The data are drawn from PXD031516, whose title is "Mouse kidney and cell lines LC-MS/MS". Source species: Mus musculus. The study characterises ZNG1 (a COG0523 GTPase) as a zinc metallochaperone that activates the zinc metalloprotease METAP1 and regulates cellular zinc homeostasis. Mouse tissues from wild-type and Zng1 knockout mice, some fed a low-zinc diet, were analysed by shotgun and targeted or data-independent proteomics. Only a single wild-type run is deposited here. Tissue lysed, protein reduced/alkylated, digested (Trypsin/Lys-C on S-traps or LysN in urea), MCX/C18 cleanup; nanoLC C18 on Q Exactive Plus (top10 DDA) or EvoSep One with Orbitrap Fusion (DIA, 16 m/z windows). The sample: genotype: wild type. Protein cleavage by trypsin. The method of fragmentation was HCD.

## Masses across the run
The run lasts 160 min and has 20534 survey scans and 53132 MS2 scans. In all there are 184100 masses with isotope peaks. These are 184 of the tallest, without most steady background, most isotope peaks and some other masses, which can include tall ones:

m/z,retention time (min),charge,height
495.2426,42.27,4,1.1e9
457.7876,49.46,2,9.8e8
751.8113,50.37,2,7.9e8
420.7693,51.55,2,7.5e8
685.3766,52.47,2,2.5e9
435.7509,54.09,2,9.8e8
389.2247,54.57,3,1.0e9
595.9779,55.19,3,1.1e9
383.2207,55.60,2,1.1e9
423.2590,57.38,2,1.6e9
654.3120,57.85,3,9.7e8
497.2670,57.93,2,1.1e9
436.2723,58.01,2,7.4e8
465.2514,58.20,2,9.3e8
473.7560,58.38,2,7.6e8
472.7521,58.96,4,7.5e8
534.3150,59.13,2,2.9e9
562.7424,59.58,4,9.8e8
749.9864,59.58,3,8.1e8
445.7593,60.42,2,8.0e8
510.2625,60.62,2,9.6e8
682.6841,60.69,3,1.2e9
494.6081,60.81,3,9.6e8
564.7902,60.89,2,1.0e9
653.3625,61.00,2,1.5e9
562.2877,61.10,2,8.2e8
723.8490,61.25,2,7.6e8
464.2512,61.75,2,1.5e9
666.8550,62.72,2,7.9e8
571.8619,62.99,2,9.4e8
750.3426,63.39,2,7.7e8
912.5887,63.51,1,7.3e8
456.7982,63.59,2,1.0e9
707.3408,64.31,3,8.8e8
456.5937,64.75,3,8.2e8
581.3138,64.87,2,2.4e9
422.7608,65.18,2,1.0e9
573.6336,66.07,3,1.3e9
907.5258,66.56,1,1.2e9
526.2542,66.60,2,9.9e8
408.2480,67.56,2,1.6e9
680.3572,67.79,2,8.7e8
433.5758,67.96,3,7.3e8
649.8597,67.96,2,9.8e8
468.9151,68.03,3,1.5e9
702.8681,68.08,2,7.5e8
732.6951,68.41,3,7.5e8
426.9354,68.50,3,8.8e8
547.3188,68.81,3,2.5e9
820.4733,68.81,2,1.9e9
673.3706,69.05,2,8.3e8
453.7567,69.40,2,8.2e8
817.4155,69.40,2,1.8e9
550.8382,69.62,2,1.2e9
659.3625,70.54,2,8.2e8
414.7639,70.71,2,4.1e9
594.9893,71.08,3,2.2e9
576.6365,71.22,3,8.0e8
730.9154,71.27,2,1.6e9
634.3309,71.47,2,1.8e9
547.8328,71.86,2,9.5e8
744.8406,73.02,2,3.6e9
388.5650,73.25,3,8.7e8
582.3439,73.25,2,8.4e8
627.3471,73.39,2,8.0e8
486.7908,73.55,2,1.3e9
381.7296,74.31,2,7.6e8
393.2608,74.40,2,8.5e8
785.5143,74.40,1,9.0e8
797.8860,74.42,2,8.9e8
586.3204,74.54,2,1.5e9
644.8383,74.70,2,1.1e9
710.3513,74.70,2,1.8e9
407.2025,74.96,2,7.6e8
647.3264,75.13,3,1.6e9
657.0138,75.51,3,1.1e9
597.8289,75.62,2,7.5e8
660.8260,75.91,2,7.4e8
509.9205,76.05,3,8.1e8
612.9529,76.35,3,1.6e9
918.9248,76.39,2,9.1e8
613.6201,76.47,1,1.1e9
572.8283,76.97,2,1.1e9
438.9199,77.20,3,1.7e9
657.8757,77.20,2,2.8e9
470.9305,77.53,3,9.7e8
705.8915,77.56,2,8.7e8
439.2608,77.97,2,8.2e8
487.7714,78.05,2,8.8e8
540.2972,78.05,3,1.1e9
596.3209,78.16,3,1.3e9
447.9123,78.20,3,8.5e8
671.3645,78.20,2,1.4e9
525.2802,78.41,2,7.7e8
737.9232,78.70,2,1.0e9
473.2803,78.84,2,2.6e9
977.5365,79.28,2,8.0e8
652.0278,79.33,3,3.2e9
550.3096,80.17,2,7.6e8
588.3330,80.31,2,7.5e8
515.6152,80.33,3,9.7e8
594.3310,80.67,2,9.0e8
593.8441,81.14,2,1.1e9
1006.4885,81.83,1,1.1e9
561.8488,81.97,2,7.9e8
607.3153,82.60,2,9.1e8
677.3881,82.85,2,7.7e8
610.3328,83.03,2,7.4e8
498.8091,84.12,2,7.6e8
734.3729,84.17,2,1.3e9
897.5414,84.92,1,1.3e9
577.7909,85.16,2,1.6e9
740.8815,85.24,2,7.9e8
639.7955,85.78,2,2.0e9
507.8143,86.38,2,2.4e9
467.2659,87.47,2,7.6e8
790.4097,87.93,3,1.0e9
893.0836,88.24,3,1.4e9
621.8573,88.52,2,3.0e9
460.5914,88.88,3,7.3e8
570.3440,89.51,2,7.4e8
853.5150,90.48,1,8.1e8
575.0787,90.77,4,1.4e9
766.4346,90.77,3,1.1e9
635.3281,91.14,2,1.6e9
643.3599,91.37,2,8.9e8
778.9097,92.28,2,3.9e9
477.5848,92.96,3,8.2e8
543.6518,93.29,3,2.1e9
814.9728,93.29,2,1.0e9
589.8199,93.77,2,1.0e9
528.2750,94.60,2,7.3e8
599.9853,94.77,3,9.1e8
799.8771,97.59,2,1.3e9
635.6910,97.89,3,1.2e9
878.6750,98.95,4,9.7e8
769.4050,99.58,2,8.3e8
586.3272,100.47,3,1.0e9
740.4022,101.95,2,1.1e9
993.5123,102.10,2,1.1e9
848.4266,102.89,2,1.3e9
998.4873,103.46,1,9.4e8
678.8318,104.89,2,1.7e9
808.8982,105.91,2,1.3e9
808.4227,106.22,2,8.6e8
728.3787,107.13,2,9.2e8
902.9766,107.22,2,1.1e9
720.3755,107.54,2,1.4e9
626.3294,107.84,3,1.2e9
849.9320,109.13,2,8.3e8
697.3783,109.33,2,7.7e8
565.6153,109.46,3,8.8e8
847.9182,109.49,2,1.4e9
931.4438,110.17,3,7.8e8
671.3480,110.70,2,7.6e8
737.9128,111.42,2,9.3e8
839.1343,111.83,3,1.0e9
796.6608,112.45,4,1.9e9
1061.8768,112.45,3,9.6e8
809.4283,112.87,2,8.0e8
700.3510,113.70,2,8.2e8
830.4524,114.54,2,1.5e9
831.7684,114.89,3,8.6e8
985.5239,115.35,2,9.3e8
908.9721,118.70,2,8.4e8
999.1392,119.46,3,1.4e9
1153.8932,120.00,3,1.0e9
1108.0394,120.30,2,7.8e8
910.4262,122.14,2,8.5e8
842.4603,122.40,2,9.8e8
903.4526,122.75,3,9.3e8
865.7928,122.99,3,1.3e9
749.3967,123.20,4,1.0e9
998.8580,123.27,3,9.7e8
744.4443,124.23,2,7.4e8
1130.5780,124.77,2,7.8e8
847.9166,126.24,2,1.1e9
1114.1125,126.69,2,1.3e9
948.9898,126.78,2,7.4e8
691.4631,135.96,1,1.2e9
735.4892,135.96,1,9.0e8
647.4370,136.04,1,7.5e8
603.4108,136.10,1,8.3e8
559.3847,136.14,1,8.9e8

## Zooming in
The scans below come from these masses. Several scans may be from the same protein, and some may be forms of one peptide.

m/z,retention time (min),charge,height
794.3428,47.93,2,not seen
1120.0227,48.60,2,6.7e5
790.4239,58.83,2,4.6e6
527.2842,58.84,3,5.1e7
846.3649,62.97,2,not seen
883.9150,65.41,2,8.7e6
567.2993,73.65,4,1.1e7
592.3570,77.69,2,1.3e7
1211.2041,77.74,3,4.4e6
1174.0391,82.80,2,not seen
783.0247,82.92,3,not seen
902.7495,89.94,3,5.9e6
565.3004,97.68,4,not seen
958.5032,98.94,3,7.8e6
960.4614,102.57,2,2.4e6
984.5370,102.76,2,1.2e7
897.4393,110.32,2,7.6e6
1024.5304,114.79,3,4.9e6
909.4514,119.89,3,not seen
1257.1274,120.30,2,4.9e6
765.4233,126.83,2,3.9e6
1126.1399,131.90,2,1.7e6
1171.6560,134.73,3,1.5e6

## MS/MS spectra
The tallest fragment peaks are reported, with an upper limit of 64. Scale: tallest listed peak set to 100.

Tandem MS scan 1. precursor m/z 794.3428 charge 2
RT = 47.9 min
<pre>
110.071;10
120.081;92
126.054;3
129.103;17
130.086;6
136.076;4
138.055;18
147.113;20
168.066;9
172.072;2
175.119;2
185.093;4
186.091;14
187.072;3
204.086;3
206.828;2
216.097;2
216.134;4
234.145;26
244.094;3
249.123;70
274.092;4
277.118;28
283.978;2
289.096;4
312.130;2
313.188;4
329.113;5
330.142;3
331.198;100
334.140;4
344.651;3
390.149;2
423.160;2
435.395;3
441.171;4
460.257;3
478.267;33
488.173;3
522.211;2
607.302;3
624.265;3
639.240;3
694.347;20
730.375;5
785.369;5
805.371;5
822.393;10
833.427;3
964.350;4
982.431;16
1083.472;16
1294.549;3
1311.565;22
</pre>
Best candidate: FEGGNTC(+57.02)QSEFPSK 99%
Protein: PHD finger protein 3 (Phf3, B2RQG2)
Peak annotations: 120.081 [imm(F)], 129.103 [y1-H2O], 130.086 [y1-NH3], 147.113 [y1], 172.072 [internal GN], 185.093 [internal PS], 187.072 [internal EG], 216.097 [internal NT], 216.134 [y2-H2O], 234.145 [y2], 244.094 [internal EGG], 249.123 [a2], 277.118 [b2], 289.096 [internal C(+57.02)Q], 313.188 [y3-H2O], 330.142 [internal GGNT], 331.198 [y3], 334.140 [b3], 460.257 [y4-H2O], 478.267 [y4], 488.173 [b5-NH3], 694.347 [y6], 805.371 [y7-NH3], 822.393 [y7], 964.350 [b9-NH3], 982.431 [y8], 1083.472 [y9], 1294.549 [y12-NH3], 1311.565 [y12]

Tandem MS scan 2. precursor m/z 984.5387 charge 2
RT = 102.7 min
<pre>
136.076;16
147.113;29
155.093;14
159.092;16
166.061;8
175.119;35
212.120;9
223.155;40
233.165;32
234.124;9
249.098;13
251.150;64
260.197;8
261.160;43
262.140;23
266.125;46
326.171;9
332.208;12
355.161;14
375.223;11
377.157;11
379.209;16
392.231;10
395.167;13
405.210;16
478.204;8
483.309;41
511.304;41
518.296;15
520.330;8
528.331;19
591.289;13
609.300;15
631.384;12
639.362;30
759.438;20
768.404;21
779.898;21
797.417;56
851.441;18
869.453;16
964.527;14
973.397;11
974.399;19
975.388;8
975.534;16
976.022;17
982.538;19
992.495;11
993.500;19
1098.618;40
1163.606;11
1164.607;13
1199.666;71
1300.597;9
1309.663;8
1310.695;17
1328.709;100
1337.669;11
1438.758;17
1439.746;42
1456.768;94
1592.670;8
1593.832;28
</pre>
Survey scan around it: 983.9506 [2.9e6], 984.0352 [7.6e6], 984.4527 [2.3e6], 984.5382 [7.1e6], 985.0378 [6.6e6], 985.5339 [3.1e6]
Best candidate: FLLHQETLPEQLLTER picked at isotope +1 90%
Protein: Nuclear pore complex protein Nup133 (Nup133, Q8R0G9)
Peak annotations: 175.119 [y1], 223.155 [internal LH-CO], 233.165 [a2], 251.150 [internal LH], 261.160 [b2], 266.125 [internal HQ], 355.161 [internal PEQ], 377.157 [internal HQE-H2O], 379.209 [internal LHQ], 395.167 [internal HQE], 405.210 [y3], 483.309 [a4], 511.304 [b4], 518.296 [y4], 631.384 [y5], 639.362 [b5], 759.438 [y6], 768.404 [b6], 797.417 [y13(2+)], 851.441 [b7-H2O], 869.453 [b7], 964.527 [b8-H2O], 982.538 [b8], 1098.618 [y9], 1199.666 [y10], 1310.695 [y11-H2O], 1328.709 [y11], 1438.758 [y12-H2O], 1439.746 [y12-NH3], 1456.768 [y12], 1593.832 [y13]

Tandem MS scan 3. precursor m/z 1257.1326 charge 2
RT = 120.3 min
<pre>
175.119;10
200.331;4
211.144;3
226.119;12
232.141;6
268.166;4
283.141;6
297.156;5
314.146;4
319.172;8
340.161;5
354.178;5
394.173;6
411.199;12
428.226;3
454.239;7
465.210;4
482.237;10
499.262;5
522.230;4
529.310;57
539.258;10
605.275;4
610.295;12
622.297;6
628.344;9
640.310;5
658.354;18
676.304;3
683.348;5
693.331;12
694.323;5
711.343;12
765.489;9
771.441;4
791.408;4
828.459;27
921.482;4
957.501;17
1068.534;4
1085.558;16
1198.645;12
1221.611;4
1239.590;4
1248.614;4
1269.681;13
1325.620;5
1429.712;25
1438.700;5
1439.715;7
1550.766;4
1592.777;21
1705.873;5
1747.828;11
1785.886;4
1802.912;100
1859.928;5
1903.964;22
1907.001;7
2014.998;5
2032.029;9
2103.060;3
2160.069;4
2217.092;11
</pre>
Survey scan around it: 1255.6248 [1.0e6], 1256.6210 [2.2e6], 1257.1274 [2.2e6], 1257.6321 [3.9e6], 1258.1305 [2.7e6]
Best candidate: APQGGAQTPLYC(+57.02)ALQEGIEPLSGR 99%
Protein: Dehydrogenase/reductase SDR family member 13 (Dhrs13, Q5SS80)
Peak annotations: 175.119 [y1], 211.144 [internal PL], 226.119 [internal PQ], 232.141 [y2], 283.141 [internal PQG], 297.156 [b3], 314.146 [internal QGGA], 319.172 [y3], 340.161 [internal PQGG], 354.178 [b4], 394.173 [b5-NH3], 411.199 [b5], 454.239 [a6], 465.210 [b6-NH3], 482.237 [b6], 529.310 [y5], 539.258 [internal PQGGAQ], 605.275 [internal PLYC(+57.02)A], 610.295 [b7], 658.354 [y6], 683.348 [a8], 693.331 [b8-H2O], 694.323 [b8-NH3], 711.343 [b8], 771.441 [y7], 828.459 [y8], 921.482 [b10], 957.501 [y9], 1068.534 [y10-NH3], 1085.558 [y10], 1198.645 [y11], 1221.611 [y23(2+)], 1248.614 [precursor-NH3(2+)], 1269.681 [y12], 1429.712 [y13], 1592.777 [y14], 1705.873 [y15], 1785.886 [y16-NH3], 1802.912 [y16], 1903.964 [y17], 2014.998 [y18-NH3], 2032.029 [y18], 2103.060 [y19], 2160.069 [y20], 2217.092 [y21]

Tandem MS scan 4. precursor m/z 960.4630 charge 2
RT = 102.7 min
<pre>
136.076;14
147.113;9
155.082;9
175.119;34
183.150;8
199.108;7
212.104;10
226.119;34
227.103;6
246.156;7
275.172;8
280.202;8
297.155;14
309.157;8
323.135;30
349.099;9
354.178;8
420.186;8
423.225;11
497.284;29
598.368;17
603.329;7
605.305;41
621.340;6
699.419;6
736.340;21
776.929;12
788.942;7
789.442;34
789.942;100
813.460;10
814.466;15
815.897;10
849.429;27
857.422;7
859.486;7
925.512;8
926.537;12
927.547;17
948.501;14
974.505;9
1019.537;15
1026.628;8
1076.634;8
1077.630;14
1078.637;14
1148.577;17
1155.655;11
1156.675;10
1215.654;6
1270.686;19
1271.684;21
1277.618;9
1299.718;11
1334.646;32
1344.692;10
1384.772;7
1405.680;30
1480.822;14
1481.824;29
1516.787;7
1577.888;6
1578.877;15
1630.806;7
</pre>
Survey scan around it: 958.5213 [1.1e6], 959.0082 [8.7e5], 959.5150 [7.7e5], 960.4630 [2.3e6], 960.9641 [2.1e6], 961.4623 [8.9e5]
Best candidate: TSTPQAGEEAVLMPFADR 99%
Protein: Protein Shroom4 (Shroom4, Q1W617)
Peak annotations: 175.119 [y1], 297.155 [internal PQA], 354.178 [internal PQAG], 605.305 [y5], 736.340 [y6], 815.897 [y15(2+)], 849.429 [y7], 857.422 [y16-H2O(2+)], 948.501 [y8], 1019.537 [y9], 1148.577 [y10], 1277.618 [y11], 1334.646 [y12], 1405.680 [y13]
Likely co-fragmented peptide: EPNPPIDEVINTPGVVAR (2+), giving 227.103 [b2], 246.156 [y2], 598.368 [y6], 699.419 [y7], 813.460 [y8], 926.537 [y9]

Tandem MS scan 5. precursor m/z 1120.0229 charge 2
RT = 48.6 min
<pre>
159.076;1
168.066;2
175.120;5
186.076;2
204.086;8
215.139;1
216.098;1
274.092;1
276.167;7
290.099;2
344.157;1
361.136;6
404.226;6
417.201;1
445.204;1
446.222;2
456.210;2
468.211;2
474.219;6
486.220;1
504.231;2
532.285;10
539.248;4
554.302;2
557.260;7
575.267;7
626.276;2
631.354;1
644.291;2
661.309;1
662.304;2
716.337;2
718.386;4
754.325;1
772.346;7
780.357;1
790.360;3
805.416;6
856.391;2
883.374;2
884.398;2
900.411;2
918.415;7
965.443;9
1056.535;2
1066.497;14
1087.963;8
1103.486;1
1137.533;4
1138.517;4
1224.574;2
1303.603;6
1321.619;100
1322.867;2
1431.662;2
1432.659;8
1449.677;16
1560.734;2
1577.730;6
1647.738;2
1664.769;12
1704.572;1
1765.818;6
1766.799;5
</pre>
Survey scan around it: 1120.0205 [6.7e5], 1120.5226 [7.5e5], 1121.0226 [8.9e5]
Best candidate: ASSDLTSQQPSATC(+57.02)SSVQQTR 99%
Protein: Protein Shroom4 (Shroom4, Q1W617)
Peak annotations: 159.076 [b2], 175.120 [y1], 215.139 [internal LT], 216.098 [internal SQ], 276.167 [y2], 290.099 [internal SSD], 344.157 [internal SQQ], 361.136 [b4], 404.226 [y3], 417.201 [internal SDLT], 445.204 [internal TSQQ], 446.222 [a5], 456.210 [b5-H2O], 474.219 [b5], 532.285 [y4], 557.260 [b6-H2O], 575.267 [b6], 631.354 [y5], 644.291 [b7-H2O], 661.309 [y12(2+)], 662.304 [b7], 716.337 [y13-H2O(2+)], 718.386 [y6], 772.346 [b8-H2O], 790.360 [b8], 805.416 [y7], 900.411 [b9-H2O], 918.415 [b9], 965.443 [y8], 1066.497 [y9], 1137.533 [y10], 1224.574 [y11], 1303.603 [y12-H2O], 1321.619 [y12], 1431.662 [y13-H2O], 1432.659 [y13-NH3], 1449.677 [y13], 1577.730 [y14], 1647.738 [y15-NH3], 1664.769 [y15], 1765.818 [y16]

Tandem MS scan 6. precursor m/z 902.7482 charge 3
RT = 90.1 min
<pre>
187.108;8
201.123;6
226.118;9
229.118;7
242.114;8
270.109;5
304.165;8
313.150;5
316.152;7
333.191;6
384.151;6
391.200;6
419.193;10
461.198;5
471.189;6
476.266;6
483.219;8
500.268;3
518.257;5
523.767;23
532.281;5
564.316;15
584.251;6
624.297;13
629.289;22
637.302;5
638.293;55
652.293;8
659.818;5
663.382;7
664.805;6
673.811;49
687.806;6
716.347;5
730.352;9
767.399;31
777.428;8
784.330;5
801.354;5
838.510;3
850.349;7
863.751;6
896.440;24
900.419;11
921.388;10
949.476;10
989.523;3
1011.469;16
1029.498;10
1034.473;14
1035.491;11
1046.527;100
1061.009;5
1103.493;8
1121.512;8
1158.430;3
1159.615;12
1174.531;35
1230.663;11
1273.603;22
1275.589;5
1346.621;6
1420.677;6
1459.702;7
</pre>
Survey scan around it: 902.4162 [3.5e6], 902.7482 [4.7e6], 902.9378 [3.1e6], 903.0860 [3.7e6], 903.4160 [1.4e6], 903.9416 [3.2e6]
Best candidate: no reliable match

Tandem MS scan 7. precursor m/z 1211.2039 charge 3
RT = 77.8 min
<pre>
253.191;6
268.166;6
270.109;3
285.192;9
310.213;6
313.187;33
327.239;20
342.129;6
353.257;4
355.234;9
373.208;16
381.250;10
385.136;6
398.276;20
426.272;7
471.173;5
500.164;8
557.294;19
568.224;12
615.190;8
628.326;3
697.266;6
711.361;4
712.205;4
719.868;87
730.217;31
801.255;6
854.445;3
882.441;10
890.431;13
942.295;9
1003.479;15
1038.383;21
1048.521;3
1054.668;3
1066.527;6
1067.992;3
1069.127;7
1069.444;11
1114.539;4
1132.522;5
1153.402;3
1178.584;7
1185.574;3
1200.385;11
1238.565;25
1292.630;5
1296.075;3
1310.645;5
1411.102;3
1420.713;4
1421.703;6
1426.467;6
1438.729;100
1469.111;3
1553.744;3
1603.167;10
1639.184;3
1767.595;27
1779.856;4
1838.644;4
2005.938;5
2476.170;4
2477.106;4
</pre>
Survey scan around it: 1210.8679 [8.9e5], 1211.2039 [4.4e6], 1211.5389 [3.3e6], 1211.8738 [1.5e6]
Best candidate: LAGLAPGDDDDDPDEEPEPEDPRAPSSQSAPSPEK picked at isotope +1 90%
Protein: Dehydrogenase/reductase SDR family member 13 (Dhrs13, Q5SS80)
Peak annotations: 270.109 [internal PGD], 313.187 [internal AGLA], 327.239 [a4], 342.129 [internal PDE], 355.234 [b4], 373.208 [y3], 385.136 [internal PGDD], 398.276 [a5], 426.272 [b5], 471.173 [internal PDEE], 500.164 [internal PGDDD], 557.294 [y5], 568.224 [internal PDEEP], 615.190 [internal PGDDDD], 628.326 [y6], 697.266 [internal PDEEPE], 711.361 [y14-NH3(2+)], 719.868 [y14(2+)], 890.431 [y17(2+)], 1003.479 [y19(2+)], 1067.992 [y20(2+)], 1114.539 [y11], 1132.522 [y21(2+)], 1185.574 [y12], 1238.565 [y23(2+)], 1296.075 [y24(2+)], 1411.102 [y26(2+)], 1420.713 [y14-H2O], 1421.703 [y14-NH3], 1438.729 [y14], 1553.744 [y15], 1603.167 [y30(2+)], 1779.856 [y17], 2005.938 [y19]

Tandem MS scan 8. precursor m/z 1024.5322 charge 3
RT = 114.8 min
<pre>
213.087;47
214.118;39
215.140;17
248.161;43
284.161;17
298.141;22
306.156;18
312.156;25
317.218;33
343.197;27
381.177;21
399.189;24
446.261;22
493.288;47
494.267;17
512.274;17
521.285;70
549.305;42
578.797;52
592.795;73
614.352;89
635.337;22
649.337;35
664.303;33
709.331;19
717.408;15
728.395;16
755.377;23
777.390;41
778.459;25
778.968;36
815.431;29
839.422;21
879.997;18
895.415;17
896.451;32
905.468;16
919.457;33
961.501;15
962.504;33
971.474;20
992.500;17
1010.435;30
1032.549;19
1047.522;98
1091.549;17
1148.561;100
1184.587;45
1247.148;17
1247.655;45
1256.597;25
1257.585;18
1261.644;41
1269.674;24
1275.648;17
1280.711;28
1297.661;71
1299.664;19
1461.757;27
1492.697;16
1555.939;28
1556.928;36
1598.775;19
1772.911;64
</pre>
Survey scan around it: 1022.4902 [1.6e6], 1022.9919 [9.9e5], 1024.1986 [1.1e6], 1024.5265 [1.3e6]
Best candidate: NVLGHPVSDQHLPDVSLIGEFSNPAELGK picked at isotope +2 99%
Protein: Protein Hook homolog 2 (Hook2, Q7TMK6)
Peak annotations: 213.087 [internal PD], 214.118 [b2], 284.161 [internal PVS], 298.141 [internal PAE], 312.156 [internal PDV], 317.218 [y3], 399.189 [internal PVSD], 446.261 [y4], 493.288 [a5], 512.274 [internal PDVSL], 521.285 [b5], 592.795 [b11(2+)], 614.352 [y6], 649.337 [b12(2+)], 664.303 [internal PVSDQH], 717.408 [b7], 728.395 [y7], 755.377 [b14(2+)], 815.431 [y8], 839.422 [b16-H2O(2+)], 896.451 [b17-NH3(2+)], 919.457 [b9], 961.501 [b18(2+)], 962.504 [y9], 1047.522 [b10], 1091.549 [y10], 1148.561 [y11], 1184.587 [b11], 1261.644 [y12], 1269.674 [a12], 1297.661 [b12], 1461.757 [y14], 1772.911 [y17]

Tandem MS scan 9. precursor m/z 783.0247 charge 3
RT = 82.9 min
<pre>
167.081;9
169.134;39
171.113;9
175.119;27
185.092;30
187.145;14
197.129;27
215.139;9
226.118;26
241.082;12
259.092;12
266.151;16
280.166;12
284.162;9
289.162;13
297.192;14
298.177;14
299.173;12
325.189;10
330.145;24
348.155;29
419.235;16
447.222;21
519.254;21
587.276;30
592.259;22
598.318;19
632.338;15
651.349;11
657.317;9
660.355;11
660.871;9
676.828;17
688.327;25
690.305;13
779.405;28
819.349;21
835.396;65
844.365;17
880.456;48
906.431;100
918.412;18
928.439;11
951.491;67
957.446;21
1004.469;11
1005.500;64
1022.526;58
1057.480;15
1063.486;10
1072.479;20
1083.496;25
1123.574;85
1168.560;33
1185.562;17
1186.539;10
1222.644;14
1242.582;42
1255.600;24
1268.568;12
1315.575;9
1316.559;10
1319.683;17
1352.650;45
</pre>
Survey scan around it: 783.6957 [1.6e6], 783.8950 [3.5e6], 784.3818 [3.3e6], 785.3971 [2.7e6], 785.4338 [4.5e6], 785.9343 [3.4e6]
Best candidate: AAREELEEEEELVEEEEQR picked at isotope +1 90%
Protein: Pleckstrin homology domain-containing family G member 3 (Plekhg3, Q4VAC9)
Peak annotations: 175.119 [y1], 690.305 [y5], 819.349 [y6], 918.412 [y7], 928.439 [b8], 1057.480 [b9], 1186.539 [b10], 1315.575 [b11]

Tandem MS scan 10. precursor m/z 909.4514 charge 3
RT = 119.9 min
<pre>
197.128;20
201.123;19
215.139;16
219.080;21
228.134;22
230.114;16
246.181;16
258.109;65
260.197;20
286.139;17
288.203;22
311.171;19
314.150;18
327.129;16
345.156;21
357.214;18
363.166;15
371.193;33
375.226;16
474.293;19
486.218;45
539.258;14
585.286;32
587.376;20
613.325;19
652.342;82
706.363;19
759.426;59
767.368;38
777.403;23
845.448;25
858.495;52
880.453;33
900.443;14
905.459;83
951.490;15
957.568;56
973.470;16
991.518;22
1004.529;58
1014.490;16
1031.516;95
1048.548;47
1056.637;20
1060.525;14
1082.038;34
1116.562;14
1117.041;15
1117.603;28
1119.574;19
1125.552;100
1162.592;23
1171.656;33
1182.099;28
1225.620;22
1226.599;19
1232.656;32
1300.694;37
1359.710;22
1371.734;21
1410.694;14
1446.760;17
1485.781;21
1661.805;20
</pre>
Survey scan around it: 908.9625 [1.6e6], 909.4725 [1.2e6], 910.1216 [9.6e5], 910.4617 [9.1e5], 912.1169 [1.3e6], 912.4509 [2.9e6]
Best candidate: AGFSLSTPFRPC(+57.02)IENPALDLSNYR picked at isotope +1 99%
Protein: Protein Shroom4 (Shroom4, Q1W617)
Peak annotations: 286.139 [internal STP], 345.156 [b4-H2O], 363.166 [b4], 539.258 [y4], 652.342 [y5], 767.368 [y6], 880.453 [y7], 900.443 [y15-H2O(2+)], 951.490 [y8], 1031.516 [y17(2+)], 1048.548 [y9], 1082.038 [y18(2+)], 1117.041 [y19-NH3(2+)], 1125.552 [y19(2+)], 1162.592 [y10], 1182.099 [y20(2+)], 1225.620 [y21(2+)], 1661.805 [y14]

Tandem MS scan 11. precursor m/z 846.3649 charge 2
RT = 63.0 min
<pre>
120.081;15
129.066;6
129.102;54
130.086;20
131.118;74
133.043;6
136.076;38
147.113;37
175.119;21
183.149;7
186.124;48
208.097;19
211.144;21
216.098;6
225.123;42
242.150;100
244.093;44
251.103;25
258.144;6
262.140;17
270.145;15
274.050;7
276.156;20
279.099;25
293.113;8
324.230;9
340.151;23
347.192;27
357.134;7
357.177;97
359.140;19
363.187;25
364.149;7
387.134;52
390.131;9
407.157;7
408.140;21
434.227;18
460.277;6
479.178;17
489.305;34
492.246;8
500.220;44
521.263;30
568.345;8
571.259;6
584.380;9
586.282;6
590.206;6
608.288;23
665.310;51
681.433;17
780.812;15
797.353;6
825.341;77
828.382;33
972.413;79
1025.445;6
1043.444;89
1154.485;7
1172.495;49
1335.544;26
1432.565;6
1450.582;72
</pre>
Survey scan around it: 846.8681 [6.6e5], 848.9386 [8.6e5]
Best candidate: LQDYEAFC(+57.02)GSSATDK 99%
Protein: Adenylyltransferase and sulfurtransferase MOCS3 (Mocs3, A2BDX3)
Peak annotations: 120.081 [imm(F)], 129.102 [y1-H2O], 130.086 [y1-NH3], 133.043 [imm(C(cam))], 136.076 [imm(Y)], 147.113 [y1], 216.098 [internal QD-CO], 225.123 [b2-NH3], 242.150 [b2], 244.093 [internal QD], 251.103 [internal DY-CO], 262.140 [y2], 279.099 [internal DY], 293.113 [internal YE], 340.151 [b3-NH3], 357.177 [b3], 363.187 [y3], 364.149 [internal YEA], 390.131 [internal DYE-H2O], 407.157 [internal QDY], 408.140 [internal DYE], 434.227 [y4], 479.178 [internal DYEA], 521.263 [y5], 608.288 [y6], 665.310 [y7], 780.812 [y14-H2O(2+)], 825.341 [y8], 972.413 [y9], 1025.445 [y10-H2O], 1043.444 [y10], 1154.485 [y11-H2O], 1172.495 [y11], 1335.544 [y12], 1432.565 [y13-H2O], 1450.582 [y13]

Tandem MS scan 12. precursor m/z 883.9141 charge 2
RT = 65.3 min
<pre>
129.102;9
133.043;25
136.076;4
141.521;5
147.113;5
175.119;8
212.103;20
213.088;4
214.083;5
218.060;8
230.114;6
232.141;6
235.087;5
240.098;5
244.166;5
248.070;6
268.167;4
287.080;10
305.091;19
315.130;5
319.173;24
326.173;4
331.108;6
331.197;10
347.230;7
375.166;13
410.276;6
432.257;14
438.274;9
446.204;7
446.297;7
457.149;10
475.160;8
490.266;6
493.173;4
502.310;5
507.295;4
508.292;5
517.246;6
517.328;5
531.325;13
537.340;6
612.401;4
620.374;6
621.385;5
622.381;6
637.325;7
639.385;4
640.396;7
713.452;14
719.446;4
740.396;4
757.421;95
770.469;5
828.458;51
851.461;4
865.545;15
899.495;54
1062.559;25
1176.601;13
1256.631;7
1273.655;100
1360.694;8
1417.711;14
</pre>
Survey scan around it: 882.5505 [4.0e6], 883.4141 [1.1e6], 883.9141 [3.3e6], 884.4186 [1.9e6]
Best candidate: none found

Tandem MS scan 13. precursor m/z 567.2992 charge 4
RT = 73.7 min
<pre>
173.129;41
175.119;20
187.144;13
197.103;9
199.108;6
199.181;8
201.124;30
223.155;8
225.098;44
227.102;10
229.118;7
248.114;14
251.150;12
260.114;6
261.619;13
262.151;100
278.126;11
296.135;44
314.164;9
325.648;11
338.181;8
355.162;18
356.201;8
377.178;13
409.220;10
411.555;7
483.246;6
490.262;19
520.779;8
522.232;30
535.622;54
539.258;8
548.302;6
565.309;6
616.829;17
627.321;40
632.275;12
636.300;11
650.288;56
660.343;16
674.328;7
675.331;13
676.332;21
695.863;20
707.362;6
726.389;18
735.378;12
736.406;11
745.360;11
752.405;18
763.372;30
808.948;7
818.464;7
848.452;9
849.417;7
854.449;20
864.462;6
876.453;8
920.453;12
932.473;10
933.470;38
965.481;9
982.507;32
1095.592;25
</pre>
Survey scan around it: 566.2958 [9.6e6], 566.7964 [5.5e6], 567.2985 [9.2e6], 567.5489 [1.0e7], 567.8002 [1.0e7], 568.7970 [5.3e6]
Best candidate: HSAPEQLLASHLQQVHLDSR 99%
Protein: Protein Shroom4 (Shroom4, Q1W617)
Peak annotations: 175.119 [y1], 197.103 [a2], 199.108 [internal PE-CO], 201.124 [internal LD-CO], 223.155 [internal HL-CO], 225.098 [b2], 227.102 [internal PE], 229.118 [internal LD], 251.150 [internal HL], 261.619 [b5(2+)], 262.151 [y2], 278.126 [b3-H2O], 296.135 [b3], 314.164 [y5(2+)], 325.648 [b6(2+)], 338.181 [internal SHL], 355.162 [internal PEQ], 377.178 [y3], 409.220 [internal LASH], 411.555 [y10(3+)], 483.246 [y8-NH3(2+)], 490.262 [y4], 522.232 [b5], 548.302 [y9(2+)], 616.829 [y10(2+)], 627.321 [y5], 632.275 [b6-H2O], 650.288 [b6], 660.343 [y11(2+)], 695.863 [y12(2+)], 726.389 [y6], 735.378 [a7], 745.360 [b7-H2O], 752.405 [y13(2+)], 763.372 [b7], 808.948 [y14(2+)], 854.449 [y7], 864.462 [y15-NH3(2+)], 876.453 [b8], 965.481 [y8-NH3], 982.507 [y8], 1095.592 [y9]

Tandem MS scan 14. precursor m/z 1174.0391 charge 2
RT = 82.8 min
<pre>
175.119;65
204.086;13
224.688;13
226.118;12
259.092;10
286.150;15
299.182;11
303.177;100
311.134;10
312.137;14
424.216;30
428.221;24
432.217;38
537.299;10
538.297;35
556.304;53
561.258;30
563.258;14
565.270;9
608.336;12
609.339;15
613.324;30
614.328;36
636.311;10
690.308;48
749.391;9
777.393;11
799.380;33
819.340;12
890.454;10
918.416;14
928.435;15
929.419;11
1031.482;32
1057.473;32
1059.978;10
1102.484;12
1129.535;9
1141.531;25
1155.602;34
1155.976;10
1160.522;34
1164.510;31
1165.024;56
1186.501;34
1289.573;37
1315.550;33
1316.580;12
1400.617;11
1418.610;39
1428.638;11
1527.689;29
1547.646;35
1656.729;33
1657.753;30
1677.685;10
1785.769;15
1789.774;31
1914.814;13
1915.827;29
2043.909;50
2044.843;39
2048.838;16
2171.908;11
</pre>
Best candidate: AAREELEEEEELVEEEEQR picked at isotope +1 99%
Protein: Pleckstrin homology domain-containing family G member 3 (Plekhg3, Q4VAC9)
Peak annotations: 175.119 [y1], 259.092 [internal EE], 286.150 [y2-NH3], 299.182 [b3], 303.177 [y2], 428.221 [b4], 432.217 [y3], 561.258 [y4], 690.308 [y5], 799.380 [b7], 819.340 [y6], 918.416 [y7], 928.435 [b8], 1031.482 [y8], 1057.473 [b9], 1102.484 [y17(2+)], 1160.522 [y9], 1164.510 [precursor-H2O(2+)], 1165.024 [precursor-NH3(2+)], 1186.501 [b10], 1289.573 [y10], 1315.550 [b11], 1400.617 [y11-H2O], 1418.610 [y11], 1428.638 [b12], 1527.689 [b13], 1547.646 [y12], 1656.729 [b14], 1785.769 [b15], 1789.774 [y14], 1914.814 [b16], 1915.827 [b16+i], 2043.909 [b17], 2171.908 [b18]

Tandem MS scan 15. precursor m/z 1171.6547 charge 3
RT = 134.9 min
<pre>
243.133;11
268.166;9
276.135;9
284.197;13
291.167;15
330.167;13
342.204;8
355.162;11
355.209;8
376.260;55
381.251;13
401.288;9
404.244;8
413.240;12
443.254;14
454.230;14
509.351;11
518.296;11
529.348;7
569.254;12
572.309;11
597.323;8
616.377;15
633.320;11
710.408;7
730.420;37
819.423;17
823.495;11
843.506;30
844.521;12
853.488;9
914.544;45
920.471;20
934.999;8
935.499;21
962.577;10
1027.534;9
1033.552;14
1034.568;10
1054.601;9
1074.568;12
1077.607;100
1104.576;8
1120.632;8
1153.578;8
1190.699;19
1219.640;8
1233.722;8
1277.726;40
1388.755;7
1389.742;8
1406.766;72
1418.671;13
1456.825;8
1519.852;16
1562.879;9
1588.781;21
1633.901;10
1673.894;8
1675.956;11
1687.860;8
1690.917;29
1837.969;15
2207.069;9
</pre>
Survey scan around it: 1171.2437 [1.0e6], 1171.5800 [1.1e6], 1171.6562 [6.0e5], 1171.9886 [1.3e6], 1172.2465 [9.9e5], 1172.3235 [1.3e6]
Best candidate: IIDTPGLLKPEQVSALFGNIESIYALNSQLLR 99%
Protein: Pleckstrin homology domain-containing family G member 3 (Plekhg3, Q4VAC9)
Peak annotations: 243.133 [internal IE], 268.166 [internal PGL], 284.197 [internal GLL], 330.167 [internal IDT], 342.204 [b3], 355.162 [internal PEQ], 381.251 [internal PGLL], 401.288 [y3], 443.254 [b4], 454.230 [internal PEQV], 529.348 [y4], 597.323 [b6], 616.377 [y5], 710.408 [b7], 730.420 [y6], 823.495 [b8], 843.506 [y7], 914.544 [y8], 1077.607 [y9], 1190.699 [y10], 1277.726 [y11], 1388.755 [y12-H2O], 1389.742 [y12-NH3], 1406.766 [y12], 1519.852 [y13], 1562.879 [b15], 1633.901 [y14], 1673.894 [y15-NH3], 1675.956 [b16], 1690.917 [y15], 1837.969 [y16]

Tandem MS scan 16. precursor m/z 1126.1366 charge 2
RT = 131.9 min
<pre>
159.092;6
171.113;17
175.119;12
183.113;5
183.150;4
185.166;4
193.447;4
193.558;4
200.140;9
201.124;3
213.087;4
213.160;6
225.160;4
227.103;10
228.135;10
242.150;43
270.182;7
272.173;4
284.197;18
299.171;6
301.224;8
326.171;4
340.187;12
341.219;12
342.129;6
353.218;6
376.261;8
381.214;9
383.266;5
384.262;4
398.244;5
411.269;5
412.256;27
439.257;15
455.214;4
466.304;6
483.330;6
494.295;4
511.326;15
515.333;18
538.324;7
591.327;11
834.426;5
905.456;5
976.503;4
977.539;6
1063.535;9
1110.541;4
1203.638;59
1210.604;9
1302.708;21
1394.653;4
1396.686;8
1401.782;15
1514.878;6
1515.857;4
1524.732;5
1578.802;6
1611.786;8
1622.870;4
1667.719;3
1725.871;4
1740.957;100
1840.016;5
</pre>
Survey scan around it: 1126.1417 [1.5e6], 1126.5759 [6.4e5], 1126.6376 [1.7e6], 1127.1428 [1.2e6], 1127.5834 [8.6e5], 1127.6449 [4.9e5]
Best candidate: AVLQVPELVVPELYADVAGIR 99%
Protein: Tyrosine-protein kinase STYK1 (Styk1, Q6J9G1)
Peak annotations: 171.113 [b2], 175.119 [y1], 185.166 [internal VL-CO], 200.140 [internal QV-CO], 213.160 [internal VL], 227.103 [internal PE], 228.135 [internal QV], 242.150 [internal LQ], 284.197 [b3], 326.171 [internal VPE], 340.187 [internal PEL], 341.219 [internal VLQ], 384.262 [a4], 412.256 [b4], 439.257 [internal VPEL], 483.330 [a5], 494.295 [b5-NH3], 511.326 [b5], 515.333 [y5], 538.324 [internal PELVV], 977.539 [y9], 1203.638 [y11], 1302.708 [y12], 1401.782 [y13], 1740.957 [y16], 1840.016 [y17]

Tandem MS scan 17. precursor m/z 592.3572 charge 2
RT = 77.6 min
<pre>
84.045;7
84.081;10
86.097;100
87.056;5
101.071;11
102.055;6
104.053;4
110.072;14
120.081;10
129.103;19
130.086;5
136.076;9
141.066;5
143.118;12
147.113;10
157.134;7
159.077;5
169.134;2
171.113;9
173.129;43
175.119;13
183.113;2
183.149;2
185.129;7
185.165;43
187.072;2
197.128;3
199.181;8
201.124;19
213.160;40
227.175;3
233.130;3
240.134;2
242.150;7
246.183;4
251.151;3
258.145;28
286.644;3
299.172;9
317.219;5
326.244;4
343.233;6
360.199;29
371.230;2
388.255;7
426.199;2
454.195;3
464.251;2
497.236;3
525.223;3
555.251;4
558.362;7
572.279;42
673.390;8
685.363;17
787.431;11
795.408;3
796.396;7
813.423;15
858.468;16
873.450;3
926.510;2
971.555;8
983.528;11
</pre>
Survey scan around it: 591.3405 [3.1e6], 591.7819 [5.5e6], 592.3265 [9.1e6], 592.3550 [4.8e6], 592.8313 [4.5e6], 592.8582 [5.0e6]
Best candidate: VLIANN(+0.98)GIAAVK 98%
Protein: Acetyl-CoA carboxylase 1 (Acaca, Q5SWU9) (or a close relative)
Peak annotations: 84.081 [imm(K-NH3)], 86.097 [imm(L/I)], 87.056 [imm(N)], 129.103 [y1-H2O], 130.086 [y1-NH3], 147.113 [y1], 185.165 [a2], 213.160 [b2], 242.150 [internal GIA], 246.183 [y2], 299.172 [internal IAN], 317.219 [y3], 326.244 [b3], 371.230 [y4-NH3], 388.255 [y4], 558.362 [y6], 673.390 [y7], 787.431 [y8], 858.468 [y9], 971.555 [y10]

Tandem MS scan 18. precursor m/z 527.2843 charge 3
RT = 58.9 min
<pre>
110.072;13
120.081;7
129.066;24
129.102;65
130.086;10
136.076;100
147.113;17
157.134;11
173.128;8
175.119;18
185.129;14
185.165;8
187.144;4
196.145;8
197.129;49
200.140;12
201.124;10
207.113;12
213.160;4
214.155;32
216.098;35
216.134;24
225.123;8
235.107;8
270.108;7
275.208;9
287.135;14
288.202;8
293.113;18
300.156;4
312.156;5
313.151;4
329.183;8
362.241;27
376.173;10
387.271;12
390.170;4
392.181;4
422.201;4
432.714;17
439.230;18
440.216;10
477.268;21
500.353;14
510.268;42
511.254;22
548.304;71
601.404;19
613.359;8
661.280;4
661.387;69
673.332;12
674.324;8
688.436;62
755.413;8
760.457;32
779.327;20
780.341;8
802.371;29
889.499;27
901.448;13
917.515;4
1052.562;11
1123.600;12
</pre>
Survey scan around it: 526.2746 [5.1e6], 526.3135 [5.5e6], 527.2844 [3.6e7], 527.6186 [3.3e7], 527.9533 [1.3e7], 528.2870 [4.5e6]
Best candidate: QISQAYEVLADSKK 99%
Protein: DnaJ homolog subfamily A member 1 (Dnaja1, P63037)
Peak annotations: 129.102 [y1-H2O], 130.086 [y1-NH3], 136.076 [imm(Y)], 147.113 [y1], 157.134 [internal LA-CO], 173.128 [internal IS-CO], 185.129 [internal LA], 185.165 [internal VL-CO], 201.124 [internal IS], 207.113 [internal AY-CO], 213.160 [internal VL], 214.155 [a2], 216.098 [internal SQ], 216.134 [internal SK], 225.123 [b2-NH3], 235.107 [internal AY], 275.208 [y2], 287.135 [internal SQA], 293.113 [internal YE], 300.156 [internal LAD], 312.156 [b3-NH3], 329.183 [b3], 362.241 [y3], 392.181 [internal YEV], 439.230 [b4-H2O], 440.216 [b4-NH3], 477.268 [y4], 510.268 [b5-H2O], 511.254 [b5-NH3], 548.304 [y5], 661.387 [y6], 673.332 [b6-H2O], 760.457 [y7], 802.371 [b7-H2O], 889.499 [y8], 901.448 [b8-H2O], 1052.562 [y9], 1123.600 [y10]

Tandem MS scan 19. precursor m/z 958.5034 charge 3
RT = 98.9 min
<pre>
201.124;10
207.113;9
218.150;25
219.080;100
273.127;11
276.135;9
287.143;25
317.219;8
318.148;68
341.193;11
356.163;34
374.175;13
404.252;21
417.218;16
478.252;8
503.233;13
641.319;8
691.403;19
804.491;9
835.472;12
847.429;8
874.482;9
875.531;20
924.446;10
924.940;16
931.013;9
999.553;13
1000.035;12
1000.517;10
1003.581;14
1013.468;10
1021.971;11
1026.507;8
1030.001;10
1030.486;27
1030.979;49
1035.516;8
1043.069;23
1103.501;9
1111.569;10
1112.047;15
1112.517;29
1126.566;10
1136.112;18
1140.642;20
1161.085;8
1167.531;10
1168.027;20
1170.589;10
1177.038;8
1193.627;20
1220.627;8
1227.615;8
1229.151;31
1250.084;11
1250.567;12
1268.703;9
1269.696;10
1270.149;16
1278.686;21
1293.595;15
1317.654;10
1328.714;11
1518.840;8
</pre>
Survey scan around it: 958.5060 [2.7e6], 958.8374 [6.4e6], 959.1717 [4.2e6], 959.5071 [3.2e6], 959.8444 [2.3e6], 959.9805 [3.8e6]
Best candidate: SMVVADSVSHITQHLQHQALSSISVAK 99%
Protein: WASH complex subunit 4 (Washc4, Q3UMB9)
Peak annotations: 201.124 [y2-NH3], 218.150 [y2], 219.080 [b2], 317.219 [y3], 318.148 [b3], 404.252 [y4], 417.218 [b4], 691.403 [y7], 804.491 [y8], 874.482 [y16(2+)], 875.531 [y9], 931.013 [y17(2+)], 999.553 [y18(2+)], 1003.581 [y10], 1013.468 [b10], 1026.507 [b19-H2O(2+)], 1035.516 [b19(2+)], 1043.069 [y19(2+)], 1126.566 [b11], 1136.112 [y21(2+)], 1140.642 [y11], 1170.589 [b22-NH3(2+)], 1193.627 [y22(2+)], 1220.627 [y23-NH3(2+)], 1227.615 [b12], 1229.151 [y23(2+)], 1268.703 [y12], 1269.696 [y24-H2O(2+)], 1270.149 [b24-H2O(2+)], 1278.686 [y24(2+)], 1518.840 [y14]

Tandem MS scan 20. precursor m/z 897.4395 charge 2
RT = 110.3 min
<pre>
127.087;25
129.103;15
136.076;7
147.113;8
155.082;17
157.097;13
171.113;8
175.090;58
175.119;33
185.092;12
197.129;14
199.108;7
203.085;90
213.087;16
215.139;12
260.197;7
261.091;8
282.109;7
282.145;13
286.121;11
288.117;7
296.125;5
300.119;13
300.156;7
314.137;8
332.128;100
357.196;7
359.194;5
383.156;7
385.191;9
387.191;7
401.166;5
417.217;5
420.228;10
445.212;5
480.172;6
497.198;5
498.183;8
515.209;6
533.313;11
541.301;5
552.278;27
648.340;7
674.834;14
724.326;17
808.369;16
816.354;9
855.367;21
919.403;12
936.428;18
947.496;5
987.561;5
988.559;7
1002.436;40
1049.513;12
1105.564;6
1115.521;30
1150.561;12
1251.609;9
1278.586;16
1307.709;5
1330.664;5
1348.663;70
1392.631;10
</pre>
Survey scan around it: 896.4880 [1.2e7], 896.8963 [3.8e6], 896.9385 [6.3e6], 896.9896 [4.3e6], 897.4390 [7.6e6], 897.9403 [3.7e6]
Best candidate: AMEIPTTIQC(+57.02)DLC(+57.02)LK picked at isotope +1 90%
Peak annotations: 129.103 [y1-H2O], 147.113 [y1], 171.113 [internal PT-CO], 175.090 [a2], 197.129 [internal TI-H2O], 199.108 [internal PT], 203.085 [b2], 215.139 [internal TI], 260.197 [y2], 261.091 [internal ME], 282.145 [internal PTT-H2O], 300.156 [internal PTT], 332.128 [b3], 417.217 [a4], 420.228 [y3], 445.212 [b4], 533.313 [y4], 541.301 [internal PTTIQ], 648.340 [y5], 674.834 [y11(2+)], 808.369 [y6], 919.403 [y7-NH3], 936.428 [y7], 1049.513 [y8], 1150.561 [y9], 1251.609 [y10], 1348.663 [y11]

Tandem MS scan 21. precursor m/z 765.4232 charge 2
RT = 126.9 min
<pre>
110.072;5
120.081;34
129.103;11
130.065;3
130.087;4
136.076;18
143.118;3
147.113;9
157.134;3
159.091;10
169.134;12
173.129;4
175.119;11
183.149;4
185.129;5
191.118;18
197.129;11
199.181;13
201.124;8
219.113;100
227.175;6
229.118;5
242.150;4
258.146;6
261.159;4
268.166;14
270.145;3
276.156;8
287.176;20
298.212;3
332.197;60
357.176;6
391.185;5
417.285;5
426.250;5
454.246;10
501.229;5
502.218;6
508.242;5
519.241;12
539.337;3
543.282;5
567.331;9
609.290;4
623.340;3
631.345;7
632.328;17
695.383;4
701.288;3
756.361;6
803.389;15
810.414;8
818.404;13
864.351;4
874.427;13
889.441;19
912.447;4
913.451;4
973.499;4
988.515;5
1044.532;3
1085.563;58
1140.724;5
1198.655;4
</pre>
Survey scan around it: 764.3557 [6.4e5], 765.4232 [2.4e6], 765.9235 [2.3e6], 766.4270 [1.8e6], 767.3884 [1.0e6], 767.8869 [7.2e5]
Best candidate: FALLPVAWLQDEK 99%
Protein: Tyrosine-protein phosphatase non-receptor type 21 (Ptpn21, Q62136)
Peak annotations: 120.081 [imm(F)], 129.103 [y1-H2O], 130.087 [y1-NH3], 147.113 [y1], 157.134 [internal AL-CO], 159.091 [imm(W)], 169.134 [internal PV-CO], 185.129 [internal AL], 191.118 [a2], 197.129 [internal PV], 199.181 [internal LL-CO], 219.113 [b2], 227.175 [internal LL], 242.150 [internal LQ], 258.146 [y2-H2O], 268.166 [internal PVA], 276.156 [y2], 298.212 [internal ALL], 332.197 [b3], 357.176 [internal LQD], 391.185 [y3], 454.246 [internal PVAW], 501.229 [y4-H2O], 502.218 [y4-NH3], 519.241 [y4], 543.282 [y9(2+)], 567.331 [internal PVAWL], 632.328 [y5], 695.383 [internal PVAWLQ], 818.404 [y6], 889.441 [y7], 988.515 [y8], 1085.563 [y9], 1198.655 [y10]

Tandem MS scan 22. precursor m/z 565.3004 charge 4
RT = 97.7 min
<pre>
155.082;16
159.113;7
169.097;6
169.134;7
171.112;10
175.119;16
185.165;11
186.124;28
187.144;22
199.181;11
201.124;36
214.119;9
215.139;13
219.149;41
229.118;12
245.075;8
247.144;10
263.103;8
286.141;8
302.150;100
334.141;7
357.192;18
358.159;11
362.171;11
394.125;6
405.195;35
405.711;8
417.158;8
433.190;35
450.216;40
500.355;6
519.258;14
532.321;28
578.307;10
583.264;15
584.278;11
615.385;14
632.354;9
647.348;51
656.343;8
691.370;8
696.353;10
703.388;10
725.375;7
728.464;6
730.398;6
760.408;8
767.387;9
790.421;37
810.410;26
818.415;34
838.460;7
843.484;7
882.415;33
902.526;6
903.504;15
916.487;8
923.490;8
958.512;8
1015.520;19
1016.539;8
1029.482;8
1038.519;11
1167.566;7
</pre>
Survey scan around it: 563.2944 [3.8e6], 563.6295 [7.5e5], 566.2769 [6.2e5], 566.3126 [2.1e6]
Best candidate: NVVHQLSVTLEDLYN(+0.98)GATRK 90%
Protein: DnaJ homolog subfamily A member 1 (Dnaja1, P63037)
Peak annotations: 186.124 [a2], 214.119 [b2], 405.711 [y7(2+)], 532.321 [y5], 578.307 [b5], 584.278 [y10(2+)], 647.348 [y6], 760.408 [b7-H2O], 810.410 [y7], 923.490 [y8], 1038.519 [y9], 1167.566 [y10]

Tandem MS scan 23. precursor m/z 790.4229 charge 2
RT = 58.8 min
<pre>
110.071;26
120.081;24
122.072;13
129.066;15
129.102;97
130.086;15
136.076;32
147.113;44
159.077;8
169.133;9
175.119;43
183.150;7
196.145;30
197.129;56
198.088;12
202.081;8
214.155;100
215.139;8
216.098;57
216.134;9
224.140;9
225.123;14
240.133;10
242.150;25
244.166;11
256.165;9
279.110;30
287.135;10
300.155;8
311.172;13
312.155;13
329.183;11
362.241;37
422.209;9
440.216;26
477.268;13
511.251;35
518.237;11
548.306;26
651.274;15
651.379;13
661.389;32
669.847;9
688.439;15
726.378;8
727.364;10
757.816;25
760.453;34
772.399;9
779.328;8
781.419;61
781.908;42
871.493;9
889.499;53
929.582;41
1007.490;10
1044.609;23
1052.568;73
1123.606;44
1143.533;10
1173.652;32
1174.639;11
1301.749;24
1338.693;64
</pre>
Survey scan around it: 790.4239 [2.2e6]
Same neutral mass as scan 18, in a different charge state and at about the same time. Recurring here: scan 18's y3, y4, y5, y6, y7, y8, y9 and y10.
Best candidate: QISQAYEVLADSKK 99%
Protein: DnaJ homolog subfamily A member 1 (Dnaja1, P63037)
Peak annotations: 129.102 [y1-H2O], 130.086 [y1-NH3], 136.076 [imm(Y)], 147.113 [y1], 198.088 [internal SQ-H2O], 214.155 [a2], 216.098 [internal SQ], 216.134 [internal SK], 224.140 [b2-H2O], 225.123 [b2-NH3], 242.150 [b2], 287.135 [internal SQA], 300.155 [internal LAD], 311.172 [b3-H2O], 312.155 [b3-NH3], 329.183 [b3], 362.241 [y3], 440.216 [b4-NH3], 477.268 [y4], 511.251 [b5-NH3], 548.306 [y5], 661.389 [y6], 669.847 [y12(2+)], 760.453 [y7], 781.419 [precursor-H2O(2+)], 781.908 [precursor-NH3(2+)], 871.493 [y8-H2O], 889.499 [y8], 1052.568 [y9], 1123.606 [y10], 1338.693 [y12]

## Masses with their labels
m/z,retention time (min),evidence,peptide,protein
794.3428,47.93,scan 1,FEGGNTC(+57.02)QSEFPSK,Phf3
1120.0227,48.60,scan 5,ASSDLTSQQPSATC(+57.02)SSVQQTR,Shroom4
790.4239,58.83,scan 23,QISQAYEVLADSKK,Dnaja1
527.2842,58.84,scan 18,QISQAYEVLADSKK,Dnaja1
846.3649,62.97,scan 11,LQDYEAFC(+57.02)GSSATDK,Mocs3
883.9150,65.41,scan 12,unassigned,-
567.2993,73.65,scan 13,HSAPEQLLASHLQQVHLDSR,Shroom4
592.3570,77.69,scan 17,VLIANN(+0.98)GIAAVK,Acaca (or a close relative)
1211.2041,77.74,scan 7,LAGLAPGDDDDDPDEEPEPEDPRAPSSQSAPSPEK picked at isotope +1,Dhrs13
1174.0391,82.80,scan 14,AAREELEEEEELVEEEEQR picked at isotope +1,Plekhg3
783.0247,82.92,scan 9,AAREELEEEEELVEEEEQR picked at isotope +1,Plekhg3
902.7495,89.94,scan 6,unassigned,-
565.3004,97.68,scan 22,NVVHQLSVTLEDLYN(+0.98)GATRK,Dnaja1
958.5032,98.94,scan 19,SMVVADSVSHITQHLQHQALSSISVAK,Washc4
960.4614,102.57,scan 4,TSTPQAGEEAVLMPFADR,Shroom4
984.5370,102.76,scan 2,FLLHQETLPEQLLTER picked at isotope +1,Nup133
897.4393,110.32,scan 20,AMEIPTTIQC(+57.02)DLC(+57.02)LK picked at isotope +1,-
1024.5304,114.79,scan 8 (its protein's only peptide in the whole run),NVLGHPVSDQHLPDVSLIGEFSNPAELGK picked at isotope +2,Hook2 (rests on one peptide)
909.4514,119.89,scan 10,AGFSLSTPFRPC(+57.02)IENPALDLSNYR picked at isotope +1,Shroom4
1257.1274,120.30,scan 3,APQGGAQTPLYC(+57.02)ALQEGIEPLSGR,Dhrs13
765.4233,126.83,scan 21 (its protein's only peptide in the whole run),FALLPVAWLQDEK,Ptpn21 (rests on one peptide)
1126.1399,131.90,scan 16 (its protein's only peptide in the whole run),AVLQVPELVVPELYADVAGIR,Styk1 (rests on one peptide)
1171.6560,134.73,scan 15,IIDTPGLLKPEQVSALFGNIESIYALNSQLLR,Plekhg3

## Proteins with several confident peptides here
- Scans 3 and 7: 2 peptides of Dehydrogenase/reductase SDR family member 13 (Dhrs13, Q5SS80). These scans cover residues 257-280 and 310-344 of its 376 residues.
- Scans 4, 5, 10 and 13: 4 peptides of Protein Shroom4 (Shroom4, Q1W617). These scans cover residues 411-430, 511-531, 749-766 and 984-1007 of its 1475 residues.
- Scans 9, 14 and 15: 2 peptides of Pleckstrin homology domain-containing family G member 3 (Plekhg3, Q4VAC9). These scans cover residues 123-154 and 525-543 of its 1341 residues.
- Scans 18, 22 and 23: 2 peptides of DnaJ homolog subfamily A member 1 (Dnaja1, P63037). These scans cover residues 47-60 and 106-125 of its 397 residues.